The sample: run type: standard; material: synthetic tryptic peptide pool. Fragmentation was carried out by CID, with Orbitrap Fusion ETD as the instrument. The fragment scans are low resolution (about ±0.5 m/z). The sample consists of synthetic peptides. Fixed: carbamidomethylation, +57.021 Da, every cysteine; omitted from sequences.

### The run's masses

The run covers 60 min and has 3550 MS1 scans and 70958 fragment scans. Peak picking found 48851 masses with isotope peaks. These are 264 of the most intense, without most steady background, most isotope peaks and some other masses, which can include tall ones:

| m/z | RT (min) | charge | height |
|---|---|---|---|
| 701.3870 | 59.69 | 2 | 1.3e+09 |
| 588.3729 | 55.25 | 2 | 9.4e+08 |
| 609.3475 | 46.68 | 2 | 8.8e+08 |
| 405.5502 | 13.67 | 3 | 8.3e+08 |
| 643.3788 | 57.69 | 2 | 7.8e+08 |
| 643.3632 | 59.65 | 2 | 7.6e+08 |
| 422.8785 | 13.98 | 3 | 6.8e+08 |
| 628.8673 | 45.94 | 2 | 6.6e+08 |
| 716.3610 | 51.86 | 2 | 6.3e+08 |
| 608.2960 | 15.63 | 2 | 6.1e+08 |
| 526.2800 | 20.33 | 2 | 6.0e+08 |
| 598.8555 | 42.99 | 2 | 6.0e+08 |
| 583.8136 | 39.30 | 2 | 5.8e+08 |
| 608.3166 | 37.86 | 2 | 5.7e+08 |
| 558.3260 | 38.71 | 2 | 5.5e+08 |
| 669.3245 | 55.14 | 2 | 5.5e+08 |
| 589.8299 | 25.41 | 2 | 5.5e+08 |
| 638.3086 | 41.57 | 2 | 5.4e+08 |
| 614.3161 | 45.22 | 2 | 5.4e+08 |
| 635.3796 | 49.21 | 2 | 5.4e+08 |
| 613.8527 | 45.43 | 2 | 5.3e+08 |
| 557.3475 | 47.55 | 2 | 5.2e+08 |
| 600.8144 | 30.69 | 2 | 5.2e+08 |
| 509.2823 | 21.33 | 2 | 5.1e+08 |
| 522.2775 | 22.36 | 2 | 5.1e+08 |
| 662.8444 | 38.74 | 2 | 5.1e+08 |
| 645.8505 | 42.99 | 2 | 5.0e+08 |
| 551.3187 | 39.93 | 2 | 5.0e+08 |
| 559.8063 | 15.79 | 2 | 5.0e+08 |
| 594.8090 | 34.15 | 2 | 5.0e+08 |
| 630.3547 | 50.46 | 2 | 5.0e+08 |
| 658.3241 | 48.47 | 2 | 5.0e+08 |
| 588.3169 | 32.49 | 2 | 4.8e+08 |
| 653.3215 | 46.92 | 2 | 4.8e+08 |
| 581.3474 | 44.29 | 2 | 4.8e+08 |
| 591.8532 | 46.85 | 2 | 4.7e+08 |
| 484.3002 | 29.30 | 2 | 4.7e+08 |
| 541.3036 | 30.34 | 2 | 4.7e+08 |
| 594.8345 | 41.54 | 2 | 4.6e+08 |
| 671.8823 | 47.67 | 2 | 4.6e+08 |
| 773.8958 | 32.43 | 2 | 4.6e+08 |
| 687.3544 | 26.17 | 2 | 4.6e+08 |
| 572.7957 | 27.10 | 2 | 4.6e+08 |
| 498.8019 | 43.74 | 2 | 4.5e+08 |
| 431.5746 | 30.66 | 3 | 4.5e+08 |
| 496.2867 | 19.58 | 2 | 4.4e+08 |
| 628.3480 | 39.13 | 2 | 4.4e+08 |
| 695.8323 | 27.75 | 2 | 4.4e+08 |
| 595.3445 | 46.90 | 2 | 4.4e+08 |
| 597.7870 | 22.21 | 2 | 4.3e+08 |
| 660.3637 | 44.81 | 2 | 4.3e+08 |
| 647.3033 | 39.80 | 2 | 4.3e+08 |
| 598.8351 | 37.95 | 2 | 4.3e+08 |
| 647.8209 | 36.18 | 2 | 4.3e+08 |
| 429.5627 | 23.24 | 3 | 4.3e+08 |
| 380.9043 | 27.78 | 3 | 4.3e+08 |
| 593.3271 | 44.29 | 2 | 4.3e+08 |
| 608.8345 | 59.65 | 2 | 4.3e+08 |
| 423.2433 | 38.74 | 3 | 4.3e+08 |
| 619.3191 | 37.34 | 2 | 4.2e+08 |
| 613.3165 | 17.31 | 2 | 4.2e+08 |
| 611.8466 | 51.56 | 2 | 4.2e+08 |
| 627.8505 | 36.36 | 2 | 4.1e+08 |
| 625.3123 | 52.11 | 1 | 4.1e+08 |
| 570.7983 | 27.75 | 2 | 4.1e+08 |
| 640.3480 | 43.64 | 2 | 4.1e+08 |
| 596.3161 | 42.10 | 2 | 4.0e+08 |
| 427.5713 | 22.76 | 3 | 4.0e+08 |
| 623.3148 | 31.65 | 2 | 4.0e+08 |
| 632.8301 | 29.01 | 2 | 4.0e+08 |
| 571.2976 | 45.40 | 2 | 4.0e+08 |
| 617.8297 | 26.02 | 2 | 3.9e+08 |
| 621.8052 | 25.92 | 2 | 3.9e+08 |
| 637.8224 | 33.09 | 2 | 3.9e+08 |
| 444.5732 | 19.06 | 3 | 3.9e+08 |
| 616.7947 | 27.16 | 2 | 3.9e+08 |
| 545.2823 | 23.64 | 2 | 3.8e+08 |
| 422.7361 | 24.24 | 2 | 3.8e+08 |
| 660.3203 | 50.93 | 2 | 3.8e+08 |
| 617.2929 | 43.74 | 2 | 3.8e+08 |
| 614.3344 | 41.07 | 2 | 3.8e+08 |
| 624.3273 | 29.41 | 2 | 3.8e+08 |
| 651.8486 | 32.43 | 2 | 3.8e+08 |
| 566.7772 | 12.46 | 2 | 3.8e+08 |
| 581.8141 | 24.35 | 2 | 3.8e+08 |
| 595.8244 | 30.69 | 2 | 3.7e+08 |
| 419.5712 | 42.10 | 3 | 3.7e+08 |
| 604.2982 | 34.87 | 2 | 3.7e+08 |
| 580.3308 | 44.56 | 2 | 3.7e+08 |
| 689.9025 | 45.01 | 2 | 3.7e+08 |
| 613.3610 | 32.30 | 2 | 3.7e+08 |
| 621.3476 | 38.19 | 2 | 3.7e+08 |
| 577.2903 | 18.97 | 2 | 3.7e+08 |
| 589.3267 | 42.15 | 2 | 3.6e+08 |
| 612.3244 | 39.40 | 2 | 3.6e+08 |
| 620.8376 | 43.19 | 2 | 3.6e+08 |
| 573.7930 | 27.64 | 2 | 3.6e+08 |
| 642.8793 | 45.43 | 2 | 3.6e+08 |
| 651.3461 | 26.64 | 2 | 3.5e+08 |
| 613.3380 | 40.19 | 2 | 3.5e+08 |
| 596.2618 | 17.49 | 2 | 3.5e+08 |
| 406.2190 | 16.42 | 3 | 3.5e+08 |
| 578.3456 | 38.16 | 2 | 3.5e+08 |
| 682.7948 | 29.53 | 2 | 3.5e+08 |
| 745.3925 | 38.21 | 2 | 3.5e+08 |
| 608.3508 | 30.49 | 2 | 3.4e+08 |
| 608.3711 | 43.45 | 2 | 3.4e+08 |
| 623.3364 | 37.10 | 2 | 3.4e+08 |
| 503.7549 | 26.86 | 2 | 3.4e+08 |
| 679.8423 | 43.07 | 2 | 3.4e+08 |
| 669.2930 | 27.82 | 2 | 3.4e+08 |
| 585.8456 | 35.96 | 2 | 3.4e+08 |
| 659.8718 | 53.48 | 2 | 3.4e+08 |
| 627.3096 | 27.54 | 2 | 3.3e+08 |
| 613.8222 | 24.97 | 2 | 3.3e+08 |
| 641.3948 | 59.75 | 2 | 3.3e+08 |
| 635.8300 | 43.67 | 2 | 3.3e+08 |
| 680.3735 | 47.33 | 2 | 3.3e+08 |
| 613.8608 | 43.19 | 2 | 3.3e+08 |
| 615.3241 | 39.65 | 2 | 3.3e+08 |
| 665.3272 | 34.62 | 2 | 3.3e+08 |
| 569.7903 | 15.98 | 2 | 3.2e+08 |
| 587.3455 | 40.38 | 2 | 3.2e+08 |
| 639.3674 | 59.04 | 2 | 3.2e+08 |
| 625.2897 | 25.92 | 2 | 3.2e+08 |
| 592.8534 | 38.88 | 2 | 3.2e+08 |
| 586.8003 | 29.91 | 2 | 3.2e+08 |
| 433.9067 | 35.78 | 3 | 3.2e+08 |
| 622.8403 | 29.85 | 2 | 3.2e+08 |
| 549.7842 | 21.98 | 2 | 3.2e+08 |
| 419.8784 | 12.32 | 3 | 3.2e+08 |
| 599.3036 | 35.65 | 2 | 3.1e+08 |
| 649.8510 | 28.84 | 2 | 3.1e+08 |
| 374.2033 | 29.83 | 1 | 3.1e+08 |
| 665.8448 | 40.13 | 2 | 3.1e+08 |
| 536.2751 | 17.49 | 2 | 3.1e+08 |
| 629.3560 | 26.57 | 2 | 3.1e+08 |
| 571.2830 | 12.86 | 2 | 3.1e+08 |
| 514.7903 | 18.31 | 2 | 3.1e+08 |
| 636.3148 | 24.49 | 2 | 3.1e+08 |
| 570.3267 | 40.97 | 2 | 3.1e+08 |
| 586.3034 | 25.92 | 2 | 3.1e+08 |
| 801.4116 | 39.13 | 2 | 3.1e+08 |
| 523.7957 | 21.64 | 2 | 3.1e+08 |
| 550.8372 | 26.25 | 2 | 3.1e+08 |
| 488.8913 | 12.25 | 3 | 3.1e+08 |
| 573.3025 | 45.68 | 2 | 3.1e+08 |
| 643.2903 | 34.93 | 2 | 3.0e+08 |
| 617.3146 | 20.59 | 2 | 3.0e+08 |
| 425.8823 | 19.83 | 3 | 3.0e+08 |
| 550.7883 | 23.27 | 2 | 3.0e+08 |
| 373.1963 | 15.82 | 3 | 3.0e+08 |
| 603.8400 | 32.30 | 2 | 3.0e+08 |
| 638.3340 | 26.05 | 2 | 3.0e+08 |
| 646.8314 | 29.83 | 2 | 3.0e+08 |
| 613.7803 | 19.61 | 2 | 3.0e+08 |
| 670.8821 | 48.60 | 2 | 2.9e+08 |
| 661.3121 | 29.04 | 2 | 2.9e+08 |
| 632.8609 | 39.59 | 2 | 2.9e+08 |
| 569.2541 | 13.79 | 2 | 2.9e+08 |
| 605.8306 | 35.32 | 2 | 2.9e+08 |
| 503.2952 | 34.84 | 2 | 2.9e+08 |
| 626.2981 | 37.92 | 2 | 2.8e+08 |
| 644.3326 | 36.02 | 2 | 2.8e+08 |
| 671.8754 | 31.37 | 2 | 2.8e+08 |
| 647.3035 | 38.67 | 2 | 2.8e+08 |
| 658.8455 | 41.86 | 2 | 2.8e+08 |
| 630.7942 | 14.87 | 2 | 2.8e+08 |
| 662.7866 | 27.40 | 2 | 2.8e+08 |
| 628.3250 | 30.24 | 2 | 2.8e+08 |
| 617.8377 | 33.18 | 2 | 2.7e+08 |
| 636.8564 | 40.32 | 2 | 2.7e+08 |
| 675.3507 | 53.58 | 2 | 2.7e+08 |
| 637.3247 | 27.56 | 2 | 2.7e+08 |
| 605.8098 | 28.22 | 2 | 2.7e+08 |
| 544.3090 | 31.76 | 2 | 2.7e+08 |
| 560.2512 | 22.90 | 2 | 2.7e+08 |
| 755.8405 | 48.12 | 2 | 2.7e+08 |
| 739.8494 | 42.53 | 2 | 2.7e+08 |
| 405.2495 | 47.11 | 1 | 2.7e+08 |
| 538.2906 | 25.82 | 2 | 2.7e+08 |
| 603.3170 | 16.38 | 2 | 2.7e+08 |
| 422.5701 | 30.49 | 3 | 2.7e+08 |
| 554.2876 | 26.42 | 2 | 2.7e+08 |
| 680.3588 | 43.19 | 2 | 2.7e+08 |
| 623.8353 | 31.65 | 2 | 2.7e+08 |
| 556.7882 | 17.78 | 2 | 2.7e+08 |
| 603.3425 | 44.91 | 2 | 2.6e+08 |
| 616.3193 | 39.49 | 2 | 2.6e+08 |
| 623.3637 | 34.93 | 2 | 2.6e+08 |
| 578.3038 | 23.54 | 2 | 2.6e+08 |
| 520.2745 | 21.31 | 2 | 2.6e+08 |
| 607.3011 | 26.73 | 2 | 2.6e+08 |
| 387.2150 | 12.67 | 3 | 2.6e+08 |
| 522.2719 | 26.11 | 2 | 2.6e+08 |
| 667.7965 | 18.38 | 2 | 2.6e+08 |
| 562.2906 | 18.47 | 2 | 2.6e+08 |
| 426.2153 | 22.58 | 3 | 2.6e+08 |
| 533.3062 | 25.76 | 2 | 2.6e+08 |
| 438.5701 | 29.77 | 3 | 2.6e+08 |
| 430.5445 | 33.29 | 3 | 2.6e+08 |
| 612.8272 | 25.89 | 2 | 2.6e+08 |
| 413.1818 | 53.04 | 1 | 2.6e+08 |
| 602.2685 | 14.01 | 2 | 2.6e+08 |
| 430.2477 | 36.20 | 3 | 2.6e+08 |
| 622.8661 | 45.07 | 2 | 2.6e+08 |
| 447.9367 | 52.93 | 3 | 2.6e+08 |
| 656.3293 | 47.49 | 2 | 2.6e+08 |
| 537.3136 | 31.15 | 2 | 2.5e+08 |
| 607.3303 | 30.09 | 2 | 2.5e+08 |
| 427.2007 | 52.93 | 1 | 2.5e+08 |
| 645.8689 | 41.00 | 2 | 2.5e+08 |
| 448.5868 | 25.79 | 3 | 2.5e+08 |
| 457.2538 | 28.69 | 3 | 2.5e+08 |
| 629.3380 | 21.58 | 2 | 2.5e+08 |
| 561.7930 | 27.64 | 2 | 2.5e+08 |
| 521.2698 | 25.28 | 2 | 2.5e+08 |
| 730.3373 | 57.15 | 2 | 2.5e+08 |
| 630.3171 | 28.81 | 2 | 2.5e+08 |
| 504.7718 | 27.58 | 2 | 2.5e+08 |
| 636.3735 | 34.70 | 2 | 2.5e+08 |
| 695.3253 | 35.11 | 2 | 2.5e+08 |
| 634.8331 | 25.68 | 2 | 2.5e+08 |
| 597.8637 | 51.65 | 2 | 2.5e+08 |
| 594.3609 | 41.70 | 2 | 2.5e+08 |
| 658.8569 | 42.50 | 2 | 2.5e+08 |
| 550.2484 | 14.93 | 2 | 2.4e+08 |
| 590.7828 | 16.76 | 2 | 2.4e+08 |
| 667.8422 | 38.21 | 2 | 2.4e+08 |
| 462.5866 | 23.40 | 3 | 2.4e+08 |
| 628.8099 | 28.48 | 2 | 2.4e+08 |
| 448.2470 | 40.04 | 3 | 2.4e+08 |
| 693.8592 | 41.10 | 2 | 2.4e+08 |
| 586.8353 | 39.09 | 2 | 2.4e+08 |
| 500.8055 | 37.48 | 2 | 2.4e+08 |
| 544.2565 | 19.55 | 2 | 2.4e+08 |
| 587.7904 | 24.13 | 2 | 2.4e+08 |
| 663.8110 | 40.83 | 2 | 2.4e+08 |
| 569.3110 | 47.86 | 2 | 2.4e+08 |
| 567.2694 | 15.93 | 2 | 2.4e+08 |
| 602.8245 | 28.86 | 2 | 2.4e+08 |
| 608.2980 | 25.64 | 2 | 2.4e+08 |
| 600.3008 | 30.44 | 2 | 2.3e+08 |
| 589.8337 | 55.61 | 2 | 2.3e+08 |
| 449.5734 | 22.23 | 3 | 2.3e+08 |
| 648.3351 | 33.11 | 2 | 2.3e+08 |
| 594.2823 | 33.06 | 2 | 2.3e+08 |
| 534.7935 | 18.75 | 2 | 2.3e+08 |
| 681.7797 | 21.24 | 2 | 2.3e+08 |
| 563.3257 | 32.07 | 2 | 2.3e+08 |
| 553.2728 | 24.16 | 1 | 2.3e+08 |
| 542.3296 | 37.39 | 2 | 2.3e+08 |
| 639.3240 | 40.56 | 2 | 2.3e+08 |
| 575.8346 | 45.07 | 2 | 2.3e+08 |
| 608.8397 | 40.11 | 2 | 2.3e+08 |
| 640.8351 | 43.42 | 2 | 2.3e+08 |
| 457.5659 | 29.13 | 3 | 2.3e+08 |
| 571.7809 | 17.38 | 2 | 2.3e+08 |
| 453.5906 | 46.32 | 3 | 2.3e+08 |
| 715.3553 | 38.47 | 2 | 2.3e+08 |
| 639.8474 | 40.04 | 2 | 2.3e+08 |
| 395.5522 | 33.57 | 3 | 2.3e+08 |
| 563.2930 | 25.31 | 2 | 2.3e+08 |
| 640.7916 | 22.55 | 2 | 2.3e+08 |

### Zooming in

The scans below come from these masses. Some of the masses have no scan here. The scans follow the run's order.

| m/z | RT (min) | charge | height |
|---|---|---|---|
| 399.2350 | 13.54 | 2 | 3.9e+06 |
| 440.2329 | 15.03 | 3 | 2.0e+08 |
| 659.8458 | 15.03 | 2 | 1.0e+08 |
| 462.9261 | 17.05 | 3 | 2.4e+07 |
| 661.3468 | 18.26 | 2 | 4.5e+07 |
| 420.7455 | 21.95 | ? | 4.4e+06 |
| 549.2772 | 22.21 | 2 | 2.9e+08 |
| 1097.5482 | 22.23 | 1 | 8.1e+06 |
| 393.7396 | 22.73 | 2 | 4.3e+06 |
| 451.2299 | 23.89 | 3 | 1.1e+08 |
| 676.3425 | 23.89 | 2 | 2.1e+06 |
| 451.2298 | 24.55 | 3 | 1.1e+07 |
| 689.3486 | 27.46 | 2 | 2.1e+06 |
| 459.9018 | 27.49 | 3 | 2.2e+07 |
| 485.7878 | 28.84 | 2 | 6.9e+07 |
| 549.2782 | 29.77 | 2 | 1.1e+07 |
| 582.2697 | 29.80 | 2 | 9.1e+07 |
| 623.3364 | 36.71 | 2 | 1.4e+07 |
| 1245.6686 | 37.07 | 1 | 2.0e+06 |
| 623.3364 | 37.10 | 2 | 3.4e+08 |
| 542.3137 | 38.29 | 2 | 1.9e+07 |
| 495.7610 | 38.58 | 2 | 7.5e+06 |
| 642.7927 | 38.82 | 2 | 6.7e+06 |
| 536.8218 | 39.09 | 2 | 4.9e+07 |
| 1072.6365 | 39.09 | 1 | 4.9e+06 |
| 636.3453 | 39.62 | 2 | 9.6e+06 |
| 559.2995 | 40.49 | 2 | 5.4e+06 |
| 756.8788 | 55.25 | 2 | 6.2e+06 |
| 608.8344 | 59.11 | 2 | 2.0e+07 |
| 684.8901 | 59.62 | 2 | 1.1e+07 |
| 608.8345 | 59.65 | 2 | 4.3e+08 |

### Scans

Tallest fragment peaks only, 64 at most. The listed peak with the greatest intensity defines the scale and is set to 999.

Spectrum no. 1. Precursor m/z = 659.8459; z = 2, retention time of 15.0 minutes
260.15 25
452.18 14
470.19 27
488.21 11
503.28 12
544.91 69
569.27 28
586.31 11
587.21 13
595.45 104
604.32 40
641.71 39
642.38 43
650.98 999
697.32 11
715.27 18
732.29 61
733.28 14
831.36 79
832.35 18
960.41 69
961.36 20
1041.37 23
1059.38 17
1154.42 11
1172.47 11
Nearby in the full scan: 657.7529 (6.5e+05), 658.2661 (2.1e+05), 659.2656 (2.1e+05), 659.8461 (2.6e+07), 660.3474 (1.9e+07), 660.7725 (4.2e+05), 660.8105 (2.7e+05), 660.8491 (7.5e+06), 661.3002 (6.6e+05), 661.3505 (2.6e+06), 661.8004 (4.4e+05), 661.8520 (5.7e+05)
Best hit: ETKEVQTNELK
Chance of being right: 99%
Could also be: none close
Fragment matches: 260.15 = y2, 470.19 = b4-H2O, 503.28 = y4, 544.91 = y9++, 569.27 = b5-H2O, 595.45 = y10++, 604.32 = y5, 650.98 = precursor-H2O++, 732.29 = y6, 733.28 = y6 iso1, 831.36 = y7, 832.35 = y7 iso1, 960.41 = y8, 961.36 = y8 iso1, 1041.37 = b9-H2O, 1059.38 = b9

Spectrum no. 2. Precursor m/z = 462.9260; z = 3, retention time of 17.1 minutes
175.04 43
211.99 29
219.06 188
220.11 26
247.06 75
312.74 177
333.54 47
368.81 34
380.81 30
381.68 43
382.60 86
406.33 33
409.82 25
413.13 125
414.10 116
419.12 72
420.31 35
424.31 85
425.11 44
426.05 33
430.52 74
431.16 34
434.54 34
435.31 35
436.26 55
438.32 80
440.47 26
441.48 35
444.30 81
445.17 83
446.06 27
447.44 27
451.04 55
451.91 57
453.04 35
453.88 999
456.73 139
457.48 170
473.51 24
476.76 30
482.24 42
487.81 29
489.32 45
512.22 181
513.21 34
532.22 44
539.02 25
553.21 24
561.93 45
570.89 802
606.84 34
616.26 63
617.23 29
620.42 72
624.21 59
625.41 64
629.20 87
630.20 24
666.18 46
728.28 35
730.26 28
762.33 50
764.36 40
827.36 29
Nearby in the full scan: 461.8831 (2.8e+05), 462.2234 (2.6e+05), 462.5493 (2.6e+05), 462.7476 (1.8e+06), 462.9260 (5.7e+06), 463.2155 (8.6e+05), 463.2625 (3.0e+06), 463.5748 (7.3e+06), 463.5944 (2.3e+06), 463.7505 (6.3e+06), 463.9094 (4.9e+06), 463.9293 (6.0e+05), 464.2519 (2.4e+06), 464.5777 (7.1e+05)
Best hit: FVYKSHLVTHR
Chance of being right: 99%
Could also be: none close
Fragment matches: 175.04 = y1, 219.06 = a2, 247.06 = b2, 413.13 = y3, 438.32 = b7++, 489.32 = y8++, 512.22 = y4, 513.21 = y4 iso1, 570.89 = y9++, 620.42 = y10++

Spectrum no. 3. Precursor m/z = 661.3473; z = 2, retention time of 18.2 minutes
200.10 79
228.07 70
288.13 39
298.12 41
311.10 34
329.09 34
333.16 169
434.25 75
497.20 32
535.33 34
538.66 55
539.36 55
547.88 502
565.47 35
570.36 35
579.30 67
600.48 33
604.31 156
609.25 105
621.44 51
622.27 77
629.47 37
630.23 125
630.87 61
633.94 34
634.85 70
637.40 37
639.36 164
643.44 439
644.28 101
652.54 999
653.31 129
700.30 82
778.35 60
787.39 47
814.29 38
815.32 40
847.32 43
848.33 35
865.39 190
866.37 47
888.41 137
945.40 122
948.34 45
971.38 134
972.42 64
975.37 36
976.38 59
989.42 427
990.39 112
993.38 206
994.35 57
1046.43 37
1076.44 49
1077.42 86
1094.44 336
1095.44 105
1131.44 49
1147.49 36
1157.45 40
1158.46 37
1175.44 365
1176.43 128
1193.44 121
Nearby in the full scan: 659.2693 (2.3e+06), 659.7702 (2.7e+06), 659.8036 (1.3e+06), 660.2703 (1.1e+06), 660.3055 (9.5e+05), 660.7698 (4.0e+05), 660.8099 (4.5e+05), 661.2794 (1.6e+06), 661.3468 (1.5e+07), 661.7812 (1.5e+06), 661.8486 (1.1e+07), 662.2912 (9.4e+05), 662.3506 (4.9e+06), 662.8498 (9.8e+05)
Best hit: NLTQSRSTTWK
Chance of being right: 99%
Could also be: none close
Fragment matches: 200.10 = a2, 228.07 = b2, 311.10 = b3-H2O, 329.09 = b3, 333.16 = y2, 434.25 = y3, 497.20 = y8++, 535.33 = y4, 547.88 = y9++, 604.31 = y10++ or y5-H2O, 622.27 = y5, 652.54 = precursor-H2O++, 700.30 = b6, 778.35 = y6, 787.39 = b7, 847.32 = y7-H2O, 865.39 = y7, 866.37 = y7 iso1, 888.41 = b8, 971.38 = b9-H2O, 975.37 = y8-H2O, 976.38 = y8-NH3, 989.42 = b9, 990.39 = b9 iso1, 993.38 = y8, 994.35 = y8 iso1, 1076.44 = y9-H2O, 1077.42 = y9-NH3, 1094.44 = y9, 1095.44 = y9 iso1, 1147.49 = a10, 1157.45 = b10-H2O, 1175.44 = b10, 1176.43 = b10 iso1

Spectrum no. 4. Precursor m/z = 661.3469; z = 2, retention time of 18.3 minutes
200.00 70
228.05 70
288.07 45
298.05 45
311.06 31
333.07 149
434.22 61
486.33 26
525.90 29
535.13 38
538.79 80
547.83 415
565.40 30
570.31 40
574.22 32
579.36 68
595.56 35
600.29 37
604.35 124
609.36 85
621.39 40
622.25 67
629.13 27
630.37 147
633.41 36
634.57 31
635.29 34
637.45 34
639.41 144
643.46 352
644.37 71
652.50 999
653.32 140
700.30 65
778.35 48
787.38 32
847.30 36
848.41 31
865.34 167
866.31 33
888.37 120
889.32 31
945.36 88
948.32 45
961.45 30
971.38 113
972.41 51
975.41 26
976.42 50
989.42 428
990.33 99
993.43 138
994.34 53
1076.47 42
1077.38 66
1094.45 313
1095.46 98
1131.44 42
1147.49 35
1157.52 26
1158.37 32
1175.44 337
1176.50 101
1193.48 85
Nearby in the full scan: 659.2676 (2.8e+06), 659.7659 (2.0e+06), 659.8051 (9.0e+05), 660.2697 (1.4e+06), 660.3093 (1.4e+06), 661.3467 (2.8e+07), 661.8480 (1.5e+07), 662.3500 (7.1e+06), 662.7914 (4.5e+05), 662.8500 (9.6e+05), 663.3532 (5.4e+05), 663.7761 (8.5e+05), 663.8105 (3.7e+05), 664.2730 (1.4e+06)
Same precursor as scan 3 and at about the same time. Recurring here: that scan's y3, y4, y5, y6, y7, y8, y9 and y9++.
Best hit: NLTQSRSTTWK
Chance of being right: 99%
Could also be: none close
Fragment matches: 200.00 = a2, 228.05 = b2, 311.06 = b3-H2O, 333.07 = y2, 434.22 = y3, 535.13 = y4, 538.79 = y9-H2O++, 547.83 = y9++, 604.35 = y10++, 622.25 = y5, 652.50 = precursor-H2O++, 700.30 = b6, 778.35 = y6, 787.38 = b7, 847.30 = y7-H2O, 865.34 = y7, 866.31 = y7 iso1, 888.37 = b8, 889.32 = b8 iso1, 961.45 = a9, 971.38 = b9-H2O, 975.41 = y8-H2O, 976.42 = y8-NH3, 989.42 = b9, 990.33 = b9 iso1, 993.43 = y8, 994.34 = y8 iso1, 1076.47 = y9-H2O, 1077.38 = y9-NH3, 1094.45 = y9, 1095.46 = y9 iso1, 1147.49 = a10, 1157.52 = b10-H2O, 1158.37 = b10-NH3, 1175.44 = b10, 1176.50 = b10 iso1

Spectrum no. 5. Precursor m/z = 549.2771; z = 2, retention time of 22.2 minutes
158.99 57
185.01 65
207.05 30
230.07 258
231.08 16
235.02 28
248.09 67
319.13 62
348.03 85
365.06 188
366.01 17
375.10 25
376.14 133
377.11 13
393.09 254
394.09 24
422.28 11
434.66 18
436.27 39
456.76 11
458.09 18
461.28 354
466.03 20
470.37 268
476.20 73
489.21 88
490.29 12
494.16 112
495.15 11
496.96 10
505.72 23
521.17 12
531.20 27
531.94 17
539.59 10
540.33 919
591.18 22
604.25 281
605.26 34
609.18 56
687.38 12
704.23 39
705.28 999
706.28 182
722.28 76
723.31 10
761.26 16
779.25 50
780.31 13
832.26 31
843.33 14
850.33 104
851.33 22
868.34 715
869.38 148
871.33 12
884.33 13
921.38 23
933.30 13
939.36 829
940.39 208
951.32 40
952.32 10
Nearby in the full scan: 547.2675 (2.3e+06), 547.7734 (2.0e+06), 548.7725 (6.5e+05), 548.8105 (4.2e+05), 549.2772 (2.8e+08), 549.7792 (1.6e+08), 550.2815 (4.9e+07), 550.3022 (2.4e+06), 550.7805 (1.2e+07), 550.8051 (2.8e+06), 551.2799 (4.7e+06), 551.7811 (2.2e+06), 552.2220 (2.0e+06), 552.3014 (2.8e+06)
Best hit: SAAYTDIGATK
Chance of being right: 99%
Could also be: none close
Fragment matches: 158.99 = b2, 230.07 = b3, 248.09 = y2, 319.13 = y3, 365.06 = a4, 375.10 = b4-H2O, 376.14 = y4, 377.11 = y4 iso1, 393.09 = b4, 394.09 = b4 iso1, 461.28 = y9-H2O++, 470.37 = y9++, 476.20 = b5-H2O, 489.21 = y5, 490.29 = y5 iso1, 494.16 = b5, 495.15 = b5 iso1, 505.72 = y10++, 540.33 = precursor-H2O++, 591.18 = b6-H2O, 604.25 = y6, 605.26 = y6 iso1, 609.18 = b6, 704.23 = b7-H2O, 705.28 = y7, 706.28 = y7 iso1, 722.28 = b7, 723.31 = b7 iso1, 779.25 = b8, 780.31 = b8 iso1, 832.26 = b9-H2O, 850.33 = b9, 868.34 = y8, 869.38 = y8 iso1, 921.38 = y9-H2O, 939.36 = y9, 940.39 = y9 iso1, 951.32 = b10, 952.32 = b10 iso1

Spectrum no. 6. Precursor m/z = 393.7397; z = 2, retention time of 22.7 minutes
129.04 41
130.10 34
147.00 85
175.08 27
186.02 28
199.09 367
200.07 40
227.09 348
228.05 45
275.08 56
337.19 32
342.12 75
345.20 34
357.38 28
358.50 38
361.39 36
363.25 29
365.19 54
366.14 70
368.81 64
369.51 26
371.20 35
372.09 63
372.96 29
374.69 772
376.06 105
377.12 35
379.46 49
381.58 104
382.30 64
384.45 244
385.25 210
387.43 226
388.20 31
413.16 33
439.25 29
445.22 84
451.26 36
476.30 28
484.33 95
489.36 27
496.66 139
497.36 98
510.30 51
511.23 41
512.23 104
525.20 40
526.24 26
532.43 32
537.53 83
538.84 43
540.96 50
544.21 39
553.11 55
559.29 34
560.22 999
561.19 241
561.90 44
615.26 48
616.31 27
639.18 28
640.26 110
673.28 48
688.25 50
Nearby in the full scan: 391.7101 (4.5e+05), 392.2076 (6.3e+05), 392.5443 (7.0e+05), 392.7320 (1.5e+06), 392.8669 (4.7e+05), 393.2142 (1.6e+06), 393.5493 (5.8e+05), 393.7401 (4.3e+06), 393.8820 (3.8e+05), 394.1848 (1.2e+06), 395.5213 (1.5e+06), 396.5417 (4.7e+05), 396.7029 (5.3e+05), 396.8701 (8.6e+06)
Best hit: LLDAVKQ
Chance of being right: 99%
Could also be: none close
Fragment matches: 129.04 = y1-H2O, 147.00 = y1, 199.09 = a2, 227.09 = b2, 275.08 = y2, 342.12 = b3, 413.16 = b4, 445.22 = y4, 512.23 = b5, 560.22 = y5, 561.19 = y5 iso1, 640.26 = b6, 673.28 = y6

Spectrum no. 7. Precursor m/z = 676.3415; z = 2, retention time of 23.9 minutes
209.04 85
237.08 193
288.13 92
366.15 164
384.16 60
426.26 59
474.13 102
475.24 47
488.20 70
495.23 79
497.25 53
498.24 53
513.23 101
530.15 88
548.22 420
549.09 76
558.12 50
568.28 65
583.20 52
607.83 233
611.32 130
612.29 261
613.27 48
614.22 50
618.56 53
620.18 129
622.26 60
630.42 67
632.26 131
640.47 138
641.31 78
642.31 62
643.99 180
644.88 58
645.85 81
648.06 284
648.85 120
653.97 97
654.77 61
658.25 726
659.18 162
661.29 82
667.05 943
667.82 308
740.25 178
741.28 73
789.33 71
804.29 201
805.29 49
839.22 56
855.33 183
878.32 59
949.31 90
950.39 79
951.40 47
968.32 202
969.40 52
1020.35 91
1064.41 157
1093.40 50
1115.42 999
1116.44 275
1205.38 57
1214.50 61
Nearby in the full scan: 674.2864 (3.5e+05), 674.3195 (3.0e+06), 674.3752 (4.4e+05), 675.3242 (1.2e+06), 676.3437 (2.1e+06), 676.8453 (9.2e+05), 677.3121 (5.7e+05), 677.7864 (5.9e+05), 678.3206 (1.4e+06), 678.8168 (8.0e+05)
Best hit: HVFIDEHGEIR
Chance of being right: 99%
Could also be: none close
Fragment matches: 209.04 = a2, 237.08 = b2, 288.13 = y2, 366.15 = b3-H2O, 384.16 = b3, 474.13 = y4, 497.25 = b4, 558.12 = y9++, 607.83 = y10++, 611.32 = y5, 612.29 = b5, 613.27 = b5 iso1, 667.05 = precursor-H2O++, 740.25 = y6, 855.33 = y7, 878.32 = b7, 968.32 = y8, 969.40 = y8 iso1, 1064.41 = b9, 1115.42 = y9, 1116.44 = y9 iso1, 1214.50 = y10

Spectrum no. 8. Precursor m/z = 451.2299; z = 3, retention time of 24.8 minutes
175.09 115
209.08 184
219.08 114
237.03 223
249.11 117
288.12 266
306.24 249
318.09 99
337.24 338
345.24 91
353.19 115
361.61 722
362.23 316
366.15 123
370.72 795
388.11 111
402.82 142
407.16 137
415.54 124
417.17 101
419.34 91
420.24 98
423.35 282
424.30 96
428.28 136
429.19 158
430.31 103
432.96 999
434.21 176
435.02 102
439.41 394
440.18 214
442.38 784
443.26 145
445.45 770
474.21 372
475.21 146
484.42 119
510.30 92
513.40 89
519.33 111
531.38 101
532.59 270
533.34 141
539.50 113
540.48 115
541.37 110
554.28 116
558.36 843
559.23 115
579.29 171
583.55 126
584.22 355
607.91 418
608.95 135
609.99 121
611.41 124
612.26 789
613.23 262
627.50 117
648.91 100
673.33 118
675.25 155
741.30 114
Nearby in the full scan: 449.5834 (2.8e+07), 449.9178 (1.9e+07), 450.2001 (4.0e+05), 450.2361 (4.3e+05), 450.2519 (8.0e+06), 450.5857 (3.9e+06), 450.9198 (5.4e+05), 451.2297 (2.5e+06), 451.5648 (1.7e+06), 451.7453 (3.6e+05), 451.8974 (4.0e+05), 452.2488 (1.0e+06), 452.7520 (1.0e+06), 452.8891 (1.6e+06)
Same neutral mass as scan 7, at another charge. Recurring here: scan 7's b2, b5, y2, y4, y5, y9++ and y10++.
Best hit: HVFIDEHGEIR
Chance of being right: 99%
Could also be: none close
Fragment matches: 175.09 = y1, 209.08 = a2 or y3++, 219.08 = b2-H2O, 237.03 = b2, 249.11 = b4++, 288.12 = y2, 306.24 = y5++, 366.15 = b3-H2O, 370.72 = y6++, 417.17 = y3, 428.28 = y7++, 439.41 = b7++, 445.45 = precursor-H2O+++, 474.21 = y4, 475.21 = y4 iso1, 532.59 = b9++, 558.36 = y9++, 607.91 = y10++, 611.41 = y5, 612.26 = b5, 613.23 = b5 iso1, 741.30 = b6

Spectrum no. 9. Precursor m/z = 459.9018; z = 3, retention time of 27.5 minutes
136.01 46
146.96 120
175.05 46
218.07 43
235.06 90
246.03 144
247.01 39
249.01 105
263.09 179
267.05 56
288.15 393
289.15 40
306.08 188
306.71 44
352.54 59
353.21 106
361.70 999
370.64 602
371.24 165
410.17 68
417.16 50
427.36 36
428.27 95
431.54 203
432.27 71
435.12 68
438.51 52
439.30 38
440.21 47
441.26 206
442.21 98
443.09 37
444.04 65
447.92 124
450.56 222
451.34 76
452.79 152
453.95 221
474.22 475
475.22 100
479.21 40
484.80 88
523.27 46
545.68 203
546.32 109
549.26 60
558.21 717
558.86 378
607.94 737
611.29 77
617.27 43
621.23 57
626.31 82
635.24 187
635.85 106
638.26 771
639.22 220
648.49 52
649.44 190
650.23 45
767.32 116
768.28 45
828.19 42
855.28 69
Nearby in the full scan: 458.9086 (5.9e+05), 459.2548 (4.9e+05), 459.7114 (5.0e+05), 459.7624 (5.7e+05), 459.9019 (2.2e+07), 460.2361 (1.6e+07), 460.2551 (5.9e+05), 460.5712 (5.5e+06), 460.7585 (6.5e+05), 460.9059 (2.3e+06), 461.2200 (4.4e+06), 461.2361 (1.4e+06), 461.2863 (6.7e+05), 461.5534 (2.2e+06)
Compared with scan 7, the neutral mass is about 26.02 Da heavier. Shared peaks include scan 7's y2, y4, y5, y7, y9++ and y10++. Moved by the same mass: that scan's b2 to 263.09, b3 to 410.17, b4 to 523.27, b5 to 638.26.
Best hit: (+26)-HVFIDEHGEIR
Chance of being right: 85%
Could also be: anything else [15%]
Fragment matches: 136.01 = a1, 175.05 = y1, 235.06 = a2, 263.09 = b2, 288.15 = y2, 306.08 = y5++, 361.70 = y6-H2O++, 370.64 = y6++, 410.17 = b3, 417.16 = y3, 428.27 = y7++, 452.79 = b7++, 453.95 = precursor-H2O+++, 474.22 = y4, 475.22 = y4 iso1, 484.80 = y8++, 523.27 = b4, 545.68 = b9++, 558.21 = y9++, 607.94 = y10++, 611.29 = y5, 638.26 = b5, 639.22 = b5 iso1, 767.32 = b6, 768.28 = b6 iso1, 855.28 = y7

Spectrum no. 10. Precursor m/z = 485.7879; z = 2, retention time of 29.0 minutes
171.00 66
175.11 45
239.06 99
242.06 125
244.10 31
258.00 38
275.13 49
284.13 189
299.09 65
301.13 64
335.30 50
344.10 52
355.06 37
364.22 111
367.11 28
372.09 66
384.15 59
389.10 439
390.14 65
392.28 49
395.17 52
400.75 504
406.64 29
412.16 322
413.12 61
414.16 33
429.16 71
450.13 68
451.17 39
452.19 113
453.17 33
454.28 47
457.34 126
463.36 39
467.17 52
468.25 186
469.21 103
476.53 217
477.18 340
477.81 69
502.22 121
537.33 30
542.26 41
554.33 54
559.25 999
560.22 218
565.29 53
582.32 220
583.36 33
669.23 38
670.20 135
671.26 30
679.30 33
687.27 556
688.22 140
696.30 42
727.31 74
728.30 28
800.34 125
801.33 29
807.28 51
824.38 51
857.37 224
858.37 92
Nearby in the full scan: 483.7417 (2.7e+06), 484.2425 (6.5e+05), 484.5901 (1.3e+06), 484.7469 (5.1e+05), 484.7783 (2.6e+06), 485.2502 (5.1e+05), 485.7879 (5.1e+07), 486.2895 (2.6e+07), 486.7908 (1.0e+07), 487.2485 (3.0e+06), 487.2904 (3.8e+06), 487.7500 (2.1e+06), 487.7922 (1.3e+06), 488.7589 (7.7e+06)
Best hit: LGLQGLNQK
Chance of being right: 99%
Could also be: none close
Fragment matches: 171.00 = b2, 275.13 = y2, 284.13 = b3, 344.10 = y6++, 372.09 = y3-NH3, 384.15 = a4, 389.10 = y3, 390.14 = y3 iso1, 395.17 = b4-NH3, 400.75 = y7++, 412.16 = b4, 413.12 = b4 iso1, 429.16 = y8++, 452.19 = b5-NH3, 453.17 = b5-NH3 iso1, 469.21 = b5, 477.18 = precursor-H2O++, 502.22 = y4, 542.26 = y5-NH3, 554.33 = a6, 559.25 = y5, 560.22 = y5 iso1, 565.29 = b6-NH3, 582.32 = b6, 583.36 = b6 iso1, 670.20 = y6-NH3, 671.26 = y6-NH3 iso1, 679.30 = b7-NH3, 687.27 = y6, 688.22 = y6 iso1, 696.30 = b7, 800.34 = y7, 801.33 = y7 iso1, 807.28 = b8-NH3, 824.38 = b8, 857.37 = y8, 858.37 = y8 iso1

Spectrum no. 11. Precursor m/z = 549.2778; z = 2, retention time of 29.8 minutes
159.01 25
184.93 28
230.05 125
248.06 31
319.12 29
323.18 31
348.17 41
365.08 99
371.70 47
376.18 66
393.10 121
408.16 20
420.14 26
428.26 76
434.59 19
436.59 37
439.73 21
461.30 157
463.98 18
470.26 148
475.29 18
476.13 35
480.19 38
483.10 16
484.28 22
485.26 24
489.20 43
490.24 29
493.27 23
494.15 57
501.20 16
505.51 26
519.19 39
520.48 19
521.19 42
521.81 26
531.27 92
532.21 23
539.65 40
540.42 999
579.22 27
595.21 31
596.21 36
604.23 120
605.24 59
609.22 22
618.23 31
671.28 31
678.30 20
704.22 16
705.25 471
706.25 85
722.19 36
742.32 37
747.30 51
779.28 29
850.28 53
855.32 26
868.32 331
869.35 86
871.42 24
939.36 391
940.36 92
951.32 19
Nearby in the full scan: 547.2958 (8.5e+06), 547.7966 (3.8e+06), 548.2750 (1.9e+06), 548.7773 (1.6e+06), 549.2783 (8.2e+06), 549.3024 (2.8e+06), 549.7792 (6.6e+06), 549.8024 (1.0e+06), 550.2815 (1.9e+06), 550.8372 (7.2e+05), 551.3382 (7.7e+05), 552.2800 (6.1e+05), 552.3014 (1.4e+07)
The same precursor as scan 5, but 8 min later. Recurring here: that scan's y3, y4, y5, y6, y7, y8, y9 and y9++.
Best hit: SAAYTDIGATK
Chance of being right: 99%
Could also be: none close
Fragment matches: 159.01 = b2, 230.05 = b3, 248.06 = y2, 319.12 = y3, 365.08 = a4, 376.18 = y4, 393.10 = b4, 461.30 = y9-H2O++, 470.26 = y9++, 476.13 = b5-H2O, 489.20 = y5, 494.15 = b5, 540.42 = precursor-H2O++, 604.23 = y6, 605.24 = y6 iso1, 609.22 = b6, 704.22 = b7-H2O, 705.25 = y7, 706.25 = y7 iso1, 722.19 = b7, 779.28 = b8, 850.28 = b9, 868.32 = y8, 869.35 = y8 iso1, 939.36 = y9, 940.36 = y9 iso1, 951.32 = b10

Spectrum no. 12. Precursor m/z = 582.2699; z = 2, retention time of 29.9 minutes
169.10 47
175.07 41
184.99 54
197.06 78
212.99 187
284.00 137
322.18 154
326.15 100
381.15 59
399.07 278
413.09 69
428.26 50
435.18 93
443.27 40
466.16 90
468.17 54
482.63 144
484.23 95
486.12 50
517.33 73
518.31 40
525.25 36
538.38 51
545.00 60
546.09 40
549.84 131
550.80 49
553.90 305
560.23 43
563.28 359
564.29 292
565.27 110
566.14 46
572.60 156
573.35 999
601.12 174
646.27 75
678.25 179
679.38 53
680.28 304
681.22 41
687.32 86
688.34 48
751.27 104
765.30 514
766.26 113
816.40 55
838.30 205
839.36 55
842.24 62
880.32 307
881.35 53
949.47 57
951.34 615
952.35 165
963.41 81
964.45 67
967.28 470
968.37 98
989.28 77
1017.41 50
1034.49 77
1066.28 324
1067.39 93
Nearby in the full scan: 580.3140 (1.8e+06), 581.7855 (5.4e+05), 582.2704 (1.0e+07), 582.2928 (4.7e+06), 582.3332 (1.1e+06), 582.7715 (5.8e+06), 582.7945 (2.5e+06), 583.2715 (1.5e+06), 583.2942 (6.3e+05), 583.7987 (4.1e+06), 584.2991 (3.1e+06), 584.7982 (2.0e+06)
Best hit: PDADSDQLFR
Chance of being right: 99%
Could also be: none close
Fragment matches: 175.07 = y1, 184.99 = a2, 212.99 = b2, 284.00 = b3, 322.18 = y2, 381.15 = b4-H2O, 399.07 = b4, 435.18 = y3, 468.17 = b5-H2O, 486.12 = b5, 563.28 = y4, 573.35 = precursor-H2O++, 601.12 = b6, 678.25 = y5, 679.38 = y5 iso1, 765.30 = y6, 766.26 = y6 iso1, 842.24 = b8, 880.32 = y7, 881.35 = y7 iso1, 951.34 = y8, 952.35 = y8 iso1, 989.28 = b9, 1066.28 = y9, 1067.39 = y9 iso1

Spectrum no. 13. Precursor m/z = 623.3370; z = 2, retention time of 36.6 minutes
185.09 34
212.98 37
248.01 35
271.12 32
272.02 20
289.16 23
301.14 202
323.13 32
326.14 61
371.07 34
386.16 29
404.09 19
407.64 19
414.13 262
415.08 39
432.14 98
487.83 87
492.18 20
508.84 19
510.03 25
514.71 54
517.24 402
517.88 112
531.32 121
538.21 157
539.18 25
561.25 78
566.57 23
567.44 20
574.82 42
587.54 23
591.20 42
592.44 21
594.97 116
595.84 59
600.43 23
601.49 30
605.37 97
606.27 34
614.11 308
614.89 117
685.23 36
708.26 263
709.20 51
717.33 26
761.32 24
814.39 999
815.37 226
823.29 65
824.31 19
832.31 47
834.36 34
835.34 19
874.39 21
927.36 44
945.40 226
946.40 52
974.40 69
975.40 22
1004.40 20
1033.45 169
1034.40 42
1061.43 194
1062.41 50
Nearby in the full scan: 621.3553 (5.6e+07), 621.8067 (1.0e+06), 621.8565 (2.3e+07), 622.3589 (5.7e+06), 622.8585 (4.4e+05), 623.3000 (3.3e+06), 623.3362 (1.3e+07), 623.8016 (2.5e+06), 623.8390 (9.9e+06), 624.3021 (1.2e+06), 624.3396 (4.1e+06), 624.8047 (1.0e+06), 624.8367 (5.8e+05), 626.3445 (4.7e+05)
Best hit: AISCPGVFLPGK
Chance of being right: 99%
Could also be: none close
Fragment matches: 185.09 = b2, 301.14 = y3, 404.09 = a4, 414.13 = b4-H2O or y4, 432.14 = b4, 487.83 = y9++, 531.32 = y10++, 561.25 = y5, 614.11 = precursor-H2O++, 685.23 = b7, 717.33 = y7, 814.39 = y8, 815.37 = y8 iso1, 832.31 = b8, 927.36 = b9-H2O, 945.40 = b9, 946.40 = b9 iso1, 974.40 = y9, 975.40 = y9 iso1, 1061.43 = y10, 1062.41 = y10 iso1

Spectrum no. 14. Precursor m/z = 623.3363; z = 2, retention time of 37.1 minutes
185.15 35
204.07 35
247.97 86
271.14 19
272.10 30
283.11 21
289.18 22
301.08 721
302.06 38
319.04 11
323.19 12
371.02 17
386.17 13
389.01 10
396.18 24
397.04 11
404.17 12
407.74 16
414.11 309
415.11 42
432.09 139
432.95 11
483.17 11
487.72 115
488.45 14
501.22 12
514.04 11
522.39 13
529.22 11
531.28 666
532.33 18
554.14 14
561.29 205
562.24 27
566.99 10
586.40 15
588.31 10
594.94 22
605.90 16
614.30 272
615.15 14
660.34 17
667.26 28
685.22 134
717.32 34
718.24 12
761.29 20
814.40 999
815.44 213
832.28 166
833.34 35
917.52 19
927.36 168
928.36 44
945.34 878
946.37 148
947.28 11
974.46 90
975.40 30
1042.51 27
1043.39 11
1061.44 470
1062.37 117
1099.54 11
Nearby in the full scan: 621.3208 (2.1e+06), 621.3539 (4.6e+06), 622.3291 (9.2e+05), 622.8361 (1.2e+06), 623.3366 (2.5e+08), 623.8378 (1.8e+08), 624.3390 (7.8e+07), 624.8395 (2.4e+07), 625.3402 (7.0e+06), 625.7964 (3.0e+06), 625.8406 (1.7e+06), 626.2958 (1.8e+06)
The same precursor as scan 13 and at about the same time. The peaks in common include scan 13's y3, y5, y7, y8, y9, y9++, y10 and y10++.
Best hit: AISCPGVFLPGK
Chance of being right: 99%
Could also be: none close
Fragment matches: 185.15 = b2, 204.07 = y2, 272.10 = b3, 283.11 = y3-H2O, 301.08 = y3, 396.18 = y4-H2O, 414.11 = y4 or b4-H2O, 432.09 = b4, 432.95 = b4 iso1, 487.72 = y9++, 531.28 = y10++, 561.29 = y5, 562.24 = y5 iso1, 614.30 = precursor-H2O++, 667.26 = b7-H2O, 685.22 = b7, 717.32 = y7, 718.24 = y7 iso1, 814.40 = y8, 815.44 = y8 iso1, 832.28 = b8, 833.34 = b8 iso1, 927.36 = b9-H2O, 928.36 = b9-H2O iso1, 945.34 = b9, 946.37 = b9 iso1, 974.46 = y9, 975.40 = y9 iso1, 1042.51 = b10, 1061.44 = y10, 1062.37 = y10 iso1

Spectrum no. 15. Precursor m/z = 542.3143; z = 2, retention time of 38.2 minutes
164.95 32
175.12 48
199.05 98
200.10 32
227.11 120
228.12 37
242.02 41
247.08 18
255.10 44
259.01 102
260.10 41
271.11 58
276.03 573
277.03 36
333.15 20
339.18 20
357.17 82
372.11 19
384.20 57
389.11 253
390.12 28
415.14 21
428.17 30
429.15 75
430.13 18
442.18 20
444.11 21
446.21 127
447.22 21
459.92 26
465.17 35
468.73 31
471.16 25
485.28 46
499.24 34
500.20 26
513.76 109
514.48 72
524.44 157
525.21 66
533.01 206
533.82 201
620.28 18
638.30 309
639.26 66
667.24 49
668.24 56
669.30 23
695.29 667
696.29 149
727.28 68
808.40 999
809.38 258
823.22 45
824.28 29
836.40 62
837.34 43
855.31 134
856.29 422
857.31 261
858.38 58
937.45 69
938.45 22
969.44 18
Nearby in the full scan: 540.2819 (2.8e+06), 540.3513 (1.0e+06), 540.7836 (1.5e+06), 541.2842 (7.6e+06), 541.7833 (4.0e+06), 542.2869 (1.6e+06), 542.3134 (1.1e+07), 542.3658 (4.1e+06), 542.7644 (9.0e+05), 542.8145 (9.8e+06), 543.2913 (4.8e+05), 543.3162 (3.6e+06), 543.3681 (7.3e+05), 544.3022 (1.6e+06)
Best hit: FQLGPPSPLK
Chance of being right: 99%
Could also be: none close
Fragment matches: 242.02 = y2-H2O, 259.01 = b2-NH3, 260.10 = y2, 271.11 = y5++, 276.03 = b2, 357.17 = y3, 372.11 = b3-NH3, 389.11 = b3, 390.12 = b3 iso1, 428.17 = b4-H2O, 429.15 = b4-NH3, 430.13 = b4-NH3 iso1, 444.11 = y4, 446.21 = b4, 447.22 = b4 iso1, 468.73 = y9++, 533.01 = precursor-H2O++, 620.28 = y6-H2O, 638.30 = y6, 639.26 = y6 iso1, 695.29 = y7, 696.29 = y7 iso1, 727.28 = b7, 808.40 = y8, 809.38 = y8 iso1, 937.45 = b9, 938.45 = b9 iso1

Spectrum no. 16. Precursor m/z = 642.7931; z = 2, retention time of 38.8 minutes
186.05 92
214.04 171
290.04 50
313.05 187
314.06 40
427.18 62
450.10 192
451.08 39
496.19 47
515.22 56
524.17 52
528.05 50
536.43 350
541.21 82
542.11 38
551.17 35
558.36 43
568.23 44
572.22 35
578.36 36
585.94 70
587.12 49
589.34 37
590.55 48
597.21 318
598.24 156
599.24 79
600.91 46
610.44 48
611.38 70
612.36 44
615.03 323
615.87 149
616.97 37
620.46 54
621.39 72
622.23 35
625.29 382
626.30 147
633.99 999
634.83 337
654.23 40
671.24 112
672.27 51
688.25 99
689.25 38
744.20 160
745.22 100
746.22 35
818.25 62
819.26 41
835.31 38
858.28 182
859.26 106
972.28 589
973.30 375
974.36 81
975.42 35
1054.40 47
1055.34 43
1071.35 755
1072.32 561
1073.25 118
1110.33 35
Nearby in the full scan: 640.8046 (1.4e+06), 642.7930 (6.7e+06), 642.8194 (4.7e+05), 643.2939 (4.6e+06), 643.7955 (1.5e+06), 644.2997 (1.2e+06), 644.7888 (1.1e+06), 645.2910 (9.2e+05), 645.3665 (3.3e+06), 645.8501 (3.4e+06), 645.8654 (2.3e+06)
Best hit: NVVNNFFCDR
Chance of being right: 99%
Could also be: none close
Fragment matches: 186.05 = a2, 214.04 = b2, 290.04 = y2, 313.05 = b3, 427.18 = b4, 450.10 = y3, 451.08 = y3 iso1, 524.17 = b5-NH3, 536.43 = y8++, 541.21 = b5, 542.11 = b5 iso1, 597.21 = y4, 598.24 = y4 iso1, 633.99 = precursor-H2O++, 671.24 = b6-NH3, 672.27 = b6-NH3 iso1, 688.25 = b6, 689.25 = b6 iso1, 744.20 = y5, 745.22 = y5 iso1, 818.25 = b7-NH3, 819.26 = b7-NH3 iso1, 835.31 = b7, 858.28 = y6, 859.26 = y6 iso1, 972.28 = y7, 973.30 = y7 iso1, 1054.40 = y8-NH3, 1071.35 = y8, 1072.32 = y8 iso1, 1110.33 = b9

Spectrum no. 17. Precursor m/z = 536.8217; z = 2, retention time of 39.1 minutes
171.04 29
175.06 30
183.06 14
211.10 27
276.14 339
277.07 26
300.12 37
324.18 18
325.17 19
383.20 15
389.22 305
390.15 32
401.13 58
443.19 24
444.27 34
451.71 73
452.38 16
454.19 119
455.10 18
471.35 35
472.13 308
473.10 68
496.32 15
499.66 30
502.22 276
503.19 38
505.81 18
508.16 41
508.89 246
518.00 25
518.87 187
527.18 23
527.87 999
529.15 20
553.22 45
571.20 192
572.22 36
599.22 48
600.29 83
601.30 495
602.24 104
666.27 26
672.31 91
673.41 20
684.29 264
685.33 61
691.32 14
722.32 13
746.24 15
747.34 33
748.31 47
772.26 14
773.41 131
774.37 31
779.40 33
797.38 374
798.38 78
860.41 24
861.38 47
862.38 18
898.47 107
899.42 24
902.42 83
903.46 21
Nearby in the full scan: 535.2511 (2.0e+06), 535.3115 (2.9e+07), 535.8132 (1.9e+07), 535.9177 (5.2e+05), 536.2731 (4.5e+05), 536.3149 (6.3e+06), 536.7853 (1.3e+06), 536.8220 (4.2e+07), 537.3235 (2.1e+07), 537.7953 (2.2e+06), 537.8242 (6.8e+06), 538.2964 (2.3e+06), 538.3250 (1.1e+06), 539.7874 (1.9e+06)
Best hit: GLETAVLLTR
Chance of being right: 99%
Could also be: none close
Fragment matches: 171.04 = b2, 175.06 = y1, 276.14 = y2, 300.12 = b3, 389.22 = y3, 390.15 = y3 iso1, 401.13 = b4, 451.71 = y8++, 454.19 = b5-H2O, 455.10 = b5-H2O iso1, 472.13 = b5, 473.10 = b5 iso1, 502.22 = y4, 503.19 = y4 iso1, 527.87 = precursor-H2O++, 553.22 = b6-H2O, 571.20 = b6, 572.22 = b6 iso1, 601.30 = y5, 602.24 = y5 iso1, 666.27 = b7-H2O, 672.31 = y6, 673.41 = y6 iso1, 684.29 = b7, 685.33 = b7 iso1, 773.41 = y7, 774.37 = y7 iso1, 779.40 = b8-H2O, 797.38 = b8, 798.38 = b8 iso1, 898.47 = b9, 899.42 = b9 iso1, 902.42 = y8, 903.46 = y8 iso1

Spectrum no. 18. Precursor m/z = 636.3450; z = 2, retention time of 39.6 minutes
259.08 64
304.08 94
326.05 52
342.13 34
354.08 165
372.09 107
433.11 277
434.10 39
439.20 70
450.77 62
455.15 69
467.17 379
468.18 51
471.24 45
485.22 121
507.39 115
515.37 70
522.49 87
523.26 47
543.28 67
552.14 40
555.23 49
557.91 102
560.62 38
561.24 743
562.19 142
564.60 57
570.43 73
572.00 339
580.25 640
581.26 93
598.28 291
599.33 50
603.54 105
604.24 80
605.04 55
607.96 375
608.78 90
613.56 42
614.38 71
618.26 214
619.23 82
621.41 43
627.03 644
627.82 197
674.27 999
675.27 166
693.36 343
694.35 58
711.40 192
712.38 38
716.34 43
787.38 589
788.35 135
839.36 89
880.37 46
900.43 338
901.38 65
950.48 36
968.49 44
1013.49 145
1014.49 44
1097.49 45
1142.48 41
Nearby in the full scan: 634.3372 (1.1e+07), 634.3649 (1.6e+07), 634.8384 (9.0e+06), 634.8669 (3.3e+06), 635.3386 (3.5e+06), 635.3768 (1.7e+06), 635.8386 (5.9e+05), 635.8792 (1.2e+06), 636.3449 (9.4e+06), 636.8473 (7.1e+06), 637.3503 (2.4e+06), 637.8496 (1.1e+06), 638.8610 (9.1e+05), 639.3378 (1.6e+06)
Best hit: EEILLLQEER
Chance of being right: 99%
Could also be: none close
Fragment matches: 259.08 = b2, 304.08 = y2, 354.08 = b3-H2O, 372.09 = b3, 433.11 = y3, 434.10 = y3 iso1, 450.77 = y7++, 467.17 = b4-H2O, 485.22 = b4, 507.39 = y8++, 543.28 = y4-H2O, 561.24 = y4, 562.19 = y4 iso1, 572.00 = y9++, 580.25 = b5-H2O, 581.26 = b5-H2O iso1, 598.28 = b5, 599.33 = b5 iso1, 627.03 = precursor-H2O++, 674.27 = y5, 675.27 = y5 iso1, 693.36 = b6-H2O, 711.40 = b6, 712.38 = b6 iso1, 787.38 = y6, 788.35 = y6 iso1, 839.36 = b7, 900.43 = y7, 901.38 = y7 iso1, 950.48 = b8-H2O, 968.49 = b8, 1013.49 = y8, 1014.49 = y8 iso1, 1097.49 = b9, 1142.48 = y9

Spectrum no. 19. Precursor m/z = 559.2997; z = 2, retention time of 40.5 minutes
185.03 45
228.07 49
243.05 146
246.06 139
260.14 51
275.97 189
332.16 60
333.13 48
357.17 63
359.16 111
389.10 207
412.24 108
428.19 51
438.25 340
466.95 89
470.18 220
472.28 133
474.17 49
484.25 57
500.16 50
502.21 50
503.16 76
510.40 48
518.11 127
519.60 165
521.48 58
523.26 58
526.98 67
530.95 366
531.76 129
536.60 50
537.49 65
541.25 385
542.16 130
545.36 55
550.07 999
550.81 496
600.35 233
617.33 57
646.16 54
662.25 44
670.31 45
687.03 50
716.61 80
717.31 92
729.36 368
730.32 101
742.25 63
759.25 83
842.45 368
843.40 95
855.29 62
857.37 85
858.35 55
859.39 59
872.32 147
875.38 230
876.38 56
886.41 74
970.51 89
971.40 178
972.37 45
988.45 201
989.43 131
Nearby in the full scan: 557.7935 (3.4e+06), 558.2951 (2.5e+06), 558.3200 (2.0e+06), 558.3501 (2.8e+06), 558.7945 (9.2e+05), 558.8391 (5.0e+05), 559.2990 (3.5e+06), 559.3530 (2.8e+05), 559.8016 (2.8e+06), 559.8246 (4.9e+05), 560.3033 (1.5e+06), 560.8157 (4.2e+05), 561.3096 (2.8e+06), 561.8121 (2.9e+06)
Best hit: CDLEQLIVK
Chance of being right: 99%
Could also be: none close
Fragment matches: 228.07 = y2-H2O, 246.06 = y2, 275.97 = b2, 359.16 = y3, 389.10 = b3, 470.18 = y8-H2O++, 472.28 = y4, 500.16 = b4-H2O, 518.11 = b4, 550.07 = precursor-H2O++, 600.35 = y5, 646.16 = b5, 729.36 = y6, 730.32 = y6 iso1, 742.25 = b6-NH3, 759.25 = b6, 842.45 = y7, 843.40 = y7 iso1, 855.29 = b7-NH3, 872.32 = b7, 971.40 = b8, 972.37 = b8 iso1

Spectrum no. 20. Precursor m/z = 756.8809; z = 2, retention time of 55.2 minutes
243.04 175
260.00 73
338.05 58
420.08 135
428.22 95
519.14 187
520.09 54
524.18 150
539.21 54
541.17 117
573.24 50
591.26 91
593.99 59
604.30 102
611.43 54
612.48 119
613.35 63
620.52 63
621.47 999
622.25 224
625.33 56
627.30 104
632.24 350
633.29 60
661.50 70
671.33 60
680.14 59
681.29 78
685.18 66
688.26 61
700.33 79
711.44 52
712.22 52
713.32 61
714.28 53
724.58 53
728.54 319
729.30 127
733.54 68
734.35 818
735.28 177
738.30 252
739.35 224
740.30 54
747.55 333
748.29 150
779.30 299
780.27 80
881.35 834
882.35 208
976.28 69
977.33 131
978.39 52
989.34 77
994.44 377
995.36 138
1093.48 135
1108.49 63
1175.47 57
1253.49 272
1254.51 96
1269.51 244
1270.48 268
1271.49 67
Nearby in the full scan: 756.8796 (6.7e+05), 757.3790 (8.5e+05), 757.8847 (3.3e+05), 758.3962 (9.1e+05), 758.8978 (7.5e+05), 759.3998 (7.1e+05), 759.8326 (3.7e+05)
Best hit: CVCVLFPIWYR
Chance of being right: 99%
Could also be: none close
Fragment matches: 243.04 = b2-NH3, 260.00 = b2, 338.05 = y2, 420.08 = b3, 519.14 = b4, 520.09 = b4 iso1, 524.18 = y3, 627.30 = y9++, 632.24 = b5, 633.29 = b5 iso1, 734.35 = y5, 735.28 = y5 iso1, 747.55 = precursor-H2O++, 779.30 = b6, 780.27 = b6 iso1, 881.35 = y6, 882.35 = y6 iso1, 989.34 = b8, 994.44 = y7, 995.36 = y7 iso1, 1093.48 = y8, 1175.47 = b9, 1253.49 = y9, 1254.51 = y9 iso1

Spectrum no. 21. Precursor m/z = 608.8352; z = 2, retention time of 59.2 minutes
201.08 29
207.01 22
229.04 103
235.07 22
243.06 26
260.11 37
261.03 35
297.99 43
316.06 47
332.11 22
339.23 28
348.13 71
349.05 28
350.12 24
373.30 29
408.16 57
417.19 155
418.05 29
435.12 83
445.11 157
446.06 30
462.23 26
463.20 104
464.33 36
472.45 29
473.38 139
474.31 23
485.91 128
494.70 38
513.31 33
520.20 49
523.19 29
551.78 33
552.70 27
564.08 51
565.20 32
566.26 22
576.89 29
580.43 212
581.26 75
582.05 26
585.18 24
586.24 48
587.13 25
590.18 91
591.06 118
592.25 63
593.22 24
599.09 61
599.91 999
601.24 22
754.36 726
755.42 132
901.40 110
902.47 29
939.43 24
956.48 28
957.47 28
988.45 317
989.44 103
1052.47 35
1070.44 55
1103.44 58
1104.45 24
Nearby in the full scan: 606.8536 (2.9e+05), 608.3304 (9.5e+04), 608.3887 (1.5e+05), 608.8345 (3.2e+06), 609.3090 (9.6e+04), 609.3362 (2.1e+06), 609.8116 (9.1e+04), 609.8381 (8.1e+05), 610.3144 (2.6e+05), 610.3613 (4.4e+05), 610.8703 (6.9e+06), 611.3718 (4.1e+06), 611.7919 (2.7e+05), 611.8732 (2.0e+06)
Best hit: LDSFFSFLLK
Chance of being right: 99%
Could also be: none close
Fragment matches: 201.08 = a2, 229.04 = b2, 243.06 = y2-NH3, 260.11 = y2, 297.99 = b3-H2O, 316.06 = b3, 373.30 = y3, 435.12 = a4, 445.11 = b4-H2O, 446.06 = b4-H2O iso1, 463.20 = b4, 464.33 = b4 iso1, 485.91 = y8-H2O++, 494.70 = y8++, 520.20 = y4, 590.18 = y5-NH3, 599.91 = precursor-H2O++, 754.36 = y6, 755.42 = y6 iso1, 901.40 = y7, 902.47 = y7 iso1, 939.43 = b8-H2O, 988.45 = y8, 989.44 = y8 iso1, 1052.47 = b9-H2O, 1070.44 = b9, 1103.44 = y9, 1104.45 = y9 iso1

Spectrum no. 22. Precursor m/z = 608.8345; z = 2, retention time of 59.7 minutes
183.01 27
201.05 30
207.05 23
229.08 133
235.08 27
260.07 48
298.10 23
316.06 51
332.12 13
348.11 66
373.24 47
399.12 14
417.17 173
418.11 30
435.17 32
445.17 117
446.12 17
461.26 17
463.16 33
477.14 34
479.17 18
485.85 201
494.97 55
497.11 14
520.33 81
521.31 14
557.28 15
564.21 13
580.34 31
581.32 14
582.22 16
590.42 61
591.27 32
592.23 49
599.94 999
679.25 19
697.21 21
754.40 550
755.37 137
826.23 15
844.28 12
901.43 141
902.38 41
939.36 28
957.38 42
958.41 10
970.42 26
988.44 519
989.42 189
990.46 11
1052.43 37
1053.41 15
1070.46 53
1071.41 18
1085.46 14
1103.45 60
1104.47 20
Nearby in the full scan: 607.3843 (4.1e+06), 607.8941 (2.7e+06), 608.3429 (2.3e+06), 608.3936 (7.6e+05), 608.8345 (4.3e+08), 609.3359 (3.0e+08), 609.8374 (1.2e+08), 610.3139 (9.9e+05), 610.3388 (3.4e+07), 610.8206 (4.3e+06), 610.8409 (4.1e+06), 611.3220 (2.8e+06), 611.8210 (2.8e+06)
Same precursor as scan 21 and at about the same time. The peaks in common include scan 21's b9, y2, y3, y4, y6, y7, y8 and y9.
Best hit: LDSFFSFLLK
Chance of being right: 99%
Could also be: none close
Fragment matches: 201.05 = a2, 229.08 = b2, 260.07 = y2, 298.10 = b3-H2O, 316.06 = b3, 373.24 = y3, 435.17 = a4, 445.17 = b4-H2O, 446.12 = b4-H2O iso1, 463.16 = b4, 485.85 = y8-H2O++, 520.33 = y4, 521.31 = y4 iso1, 592.23 = b5-H2O, 599.94 = precursor-H2O++, 679.25 = b6-H2O, 697.21 = b6, 754.40 = y6, 755.37 = y6 iso1, 844.28 = b7, 901.43 = y7, 902.38 = y7 iso1, 939.36 = b8-H2O, 957.38 = b8, 958.41 = b8 iso1, 970.42 = y8-H2O, 988.44 = y8, 989.42 = y8 iso1, 1052.43 = b9-H2O, 1053.41 = b9-H2O iso1, 1070.46 = b9, 1071.41 = b9 iso1, 1103.45 = y9, 1104.47 = y9 iso1

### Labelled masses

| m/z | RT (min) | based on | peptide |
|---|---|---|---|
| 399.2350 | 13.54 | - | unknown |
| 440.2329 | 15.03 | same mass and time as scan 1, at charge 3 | ETKEVQTNELK |
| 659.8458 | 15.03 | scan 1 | ETKEVQTNELK |
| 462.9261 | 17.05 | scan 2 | FVYKSHLVTHR |
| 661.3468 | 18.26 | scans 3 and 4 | NLTQSRSTTWK |
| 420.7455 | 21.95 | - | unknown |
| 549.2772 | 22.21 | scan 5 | SAAYTDIGATK |
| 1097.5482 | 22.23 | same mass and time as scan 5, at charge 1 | SAAYTDIGATK |
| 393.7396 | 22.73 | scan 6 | LLDAVKQ |
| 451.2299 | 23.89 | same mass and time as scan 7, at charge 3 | HVFIDEHGEIR |
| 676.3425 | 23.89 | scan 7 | HVFIDEHGEIR |
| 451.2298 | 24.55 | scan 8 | HVFIDEHGEIR |
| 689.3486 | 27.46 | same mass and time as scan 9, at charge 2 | (+26)-HVFIDEHGEIR |
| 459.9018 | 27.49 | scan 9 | (+26)-HVFIDEHGEIR |
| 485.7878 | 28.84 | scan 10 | LGLQGLNQK |
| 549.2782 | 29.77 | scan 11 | SAAYTDIGATK |
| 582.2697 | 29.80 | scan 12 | PDADSDQLFR |
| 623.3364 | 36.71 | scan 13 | AISCPGVFLPGK |
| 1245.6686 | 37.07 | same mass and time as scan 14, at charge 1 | AISCPGVFLPGK |
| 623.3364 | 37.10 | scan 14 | AISCPGVFLPGK |
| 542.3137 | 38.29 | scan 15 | FQLGPPSPLK |
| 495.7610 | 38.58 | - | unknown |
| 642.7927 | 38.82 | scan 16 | NVVNNFFCDR |
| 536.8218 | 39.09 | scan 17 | GLETAVLLTR |
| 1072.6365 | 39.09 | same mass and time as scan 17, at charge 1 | GLETAVLLTR |
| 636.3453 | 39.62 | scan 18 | EEILLLQEER |
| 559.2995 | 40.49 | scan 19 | CDLEQLIVK |
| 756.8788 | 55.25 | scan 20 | CVCVLFPIWYR |
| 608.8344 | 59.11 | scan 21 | LDSFFSFLLK |
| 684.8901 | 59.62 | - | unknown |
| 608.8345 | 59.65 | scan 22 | LDSFFSFLLK |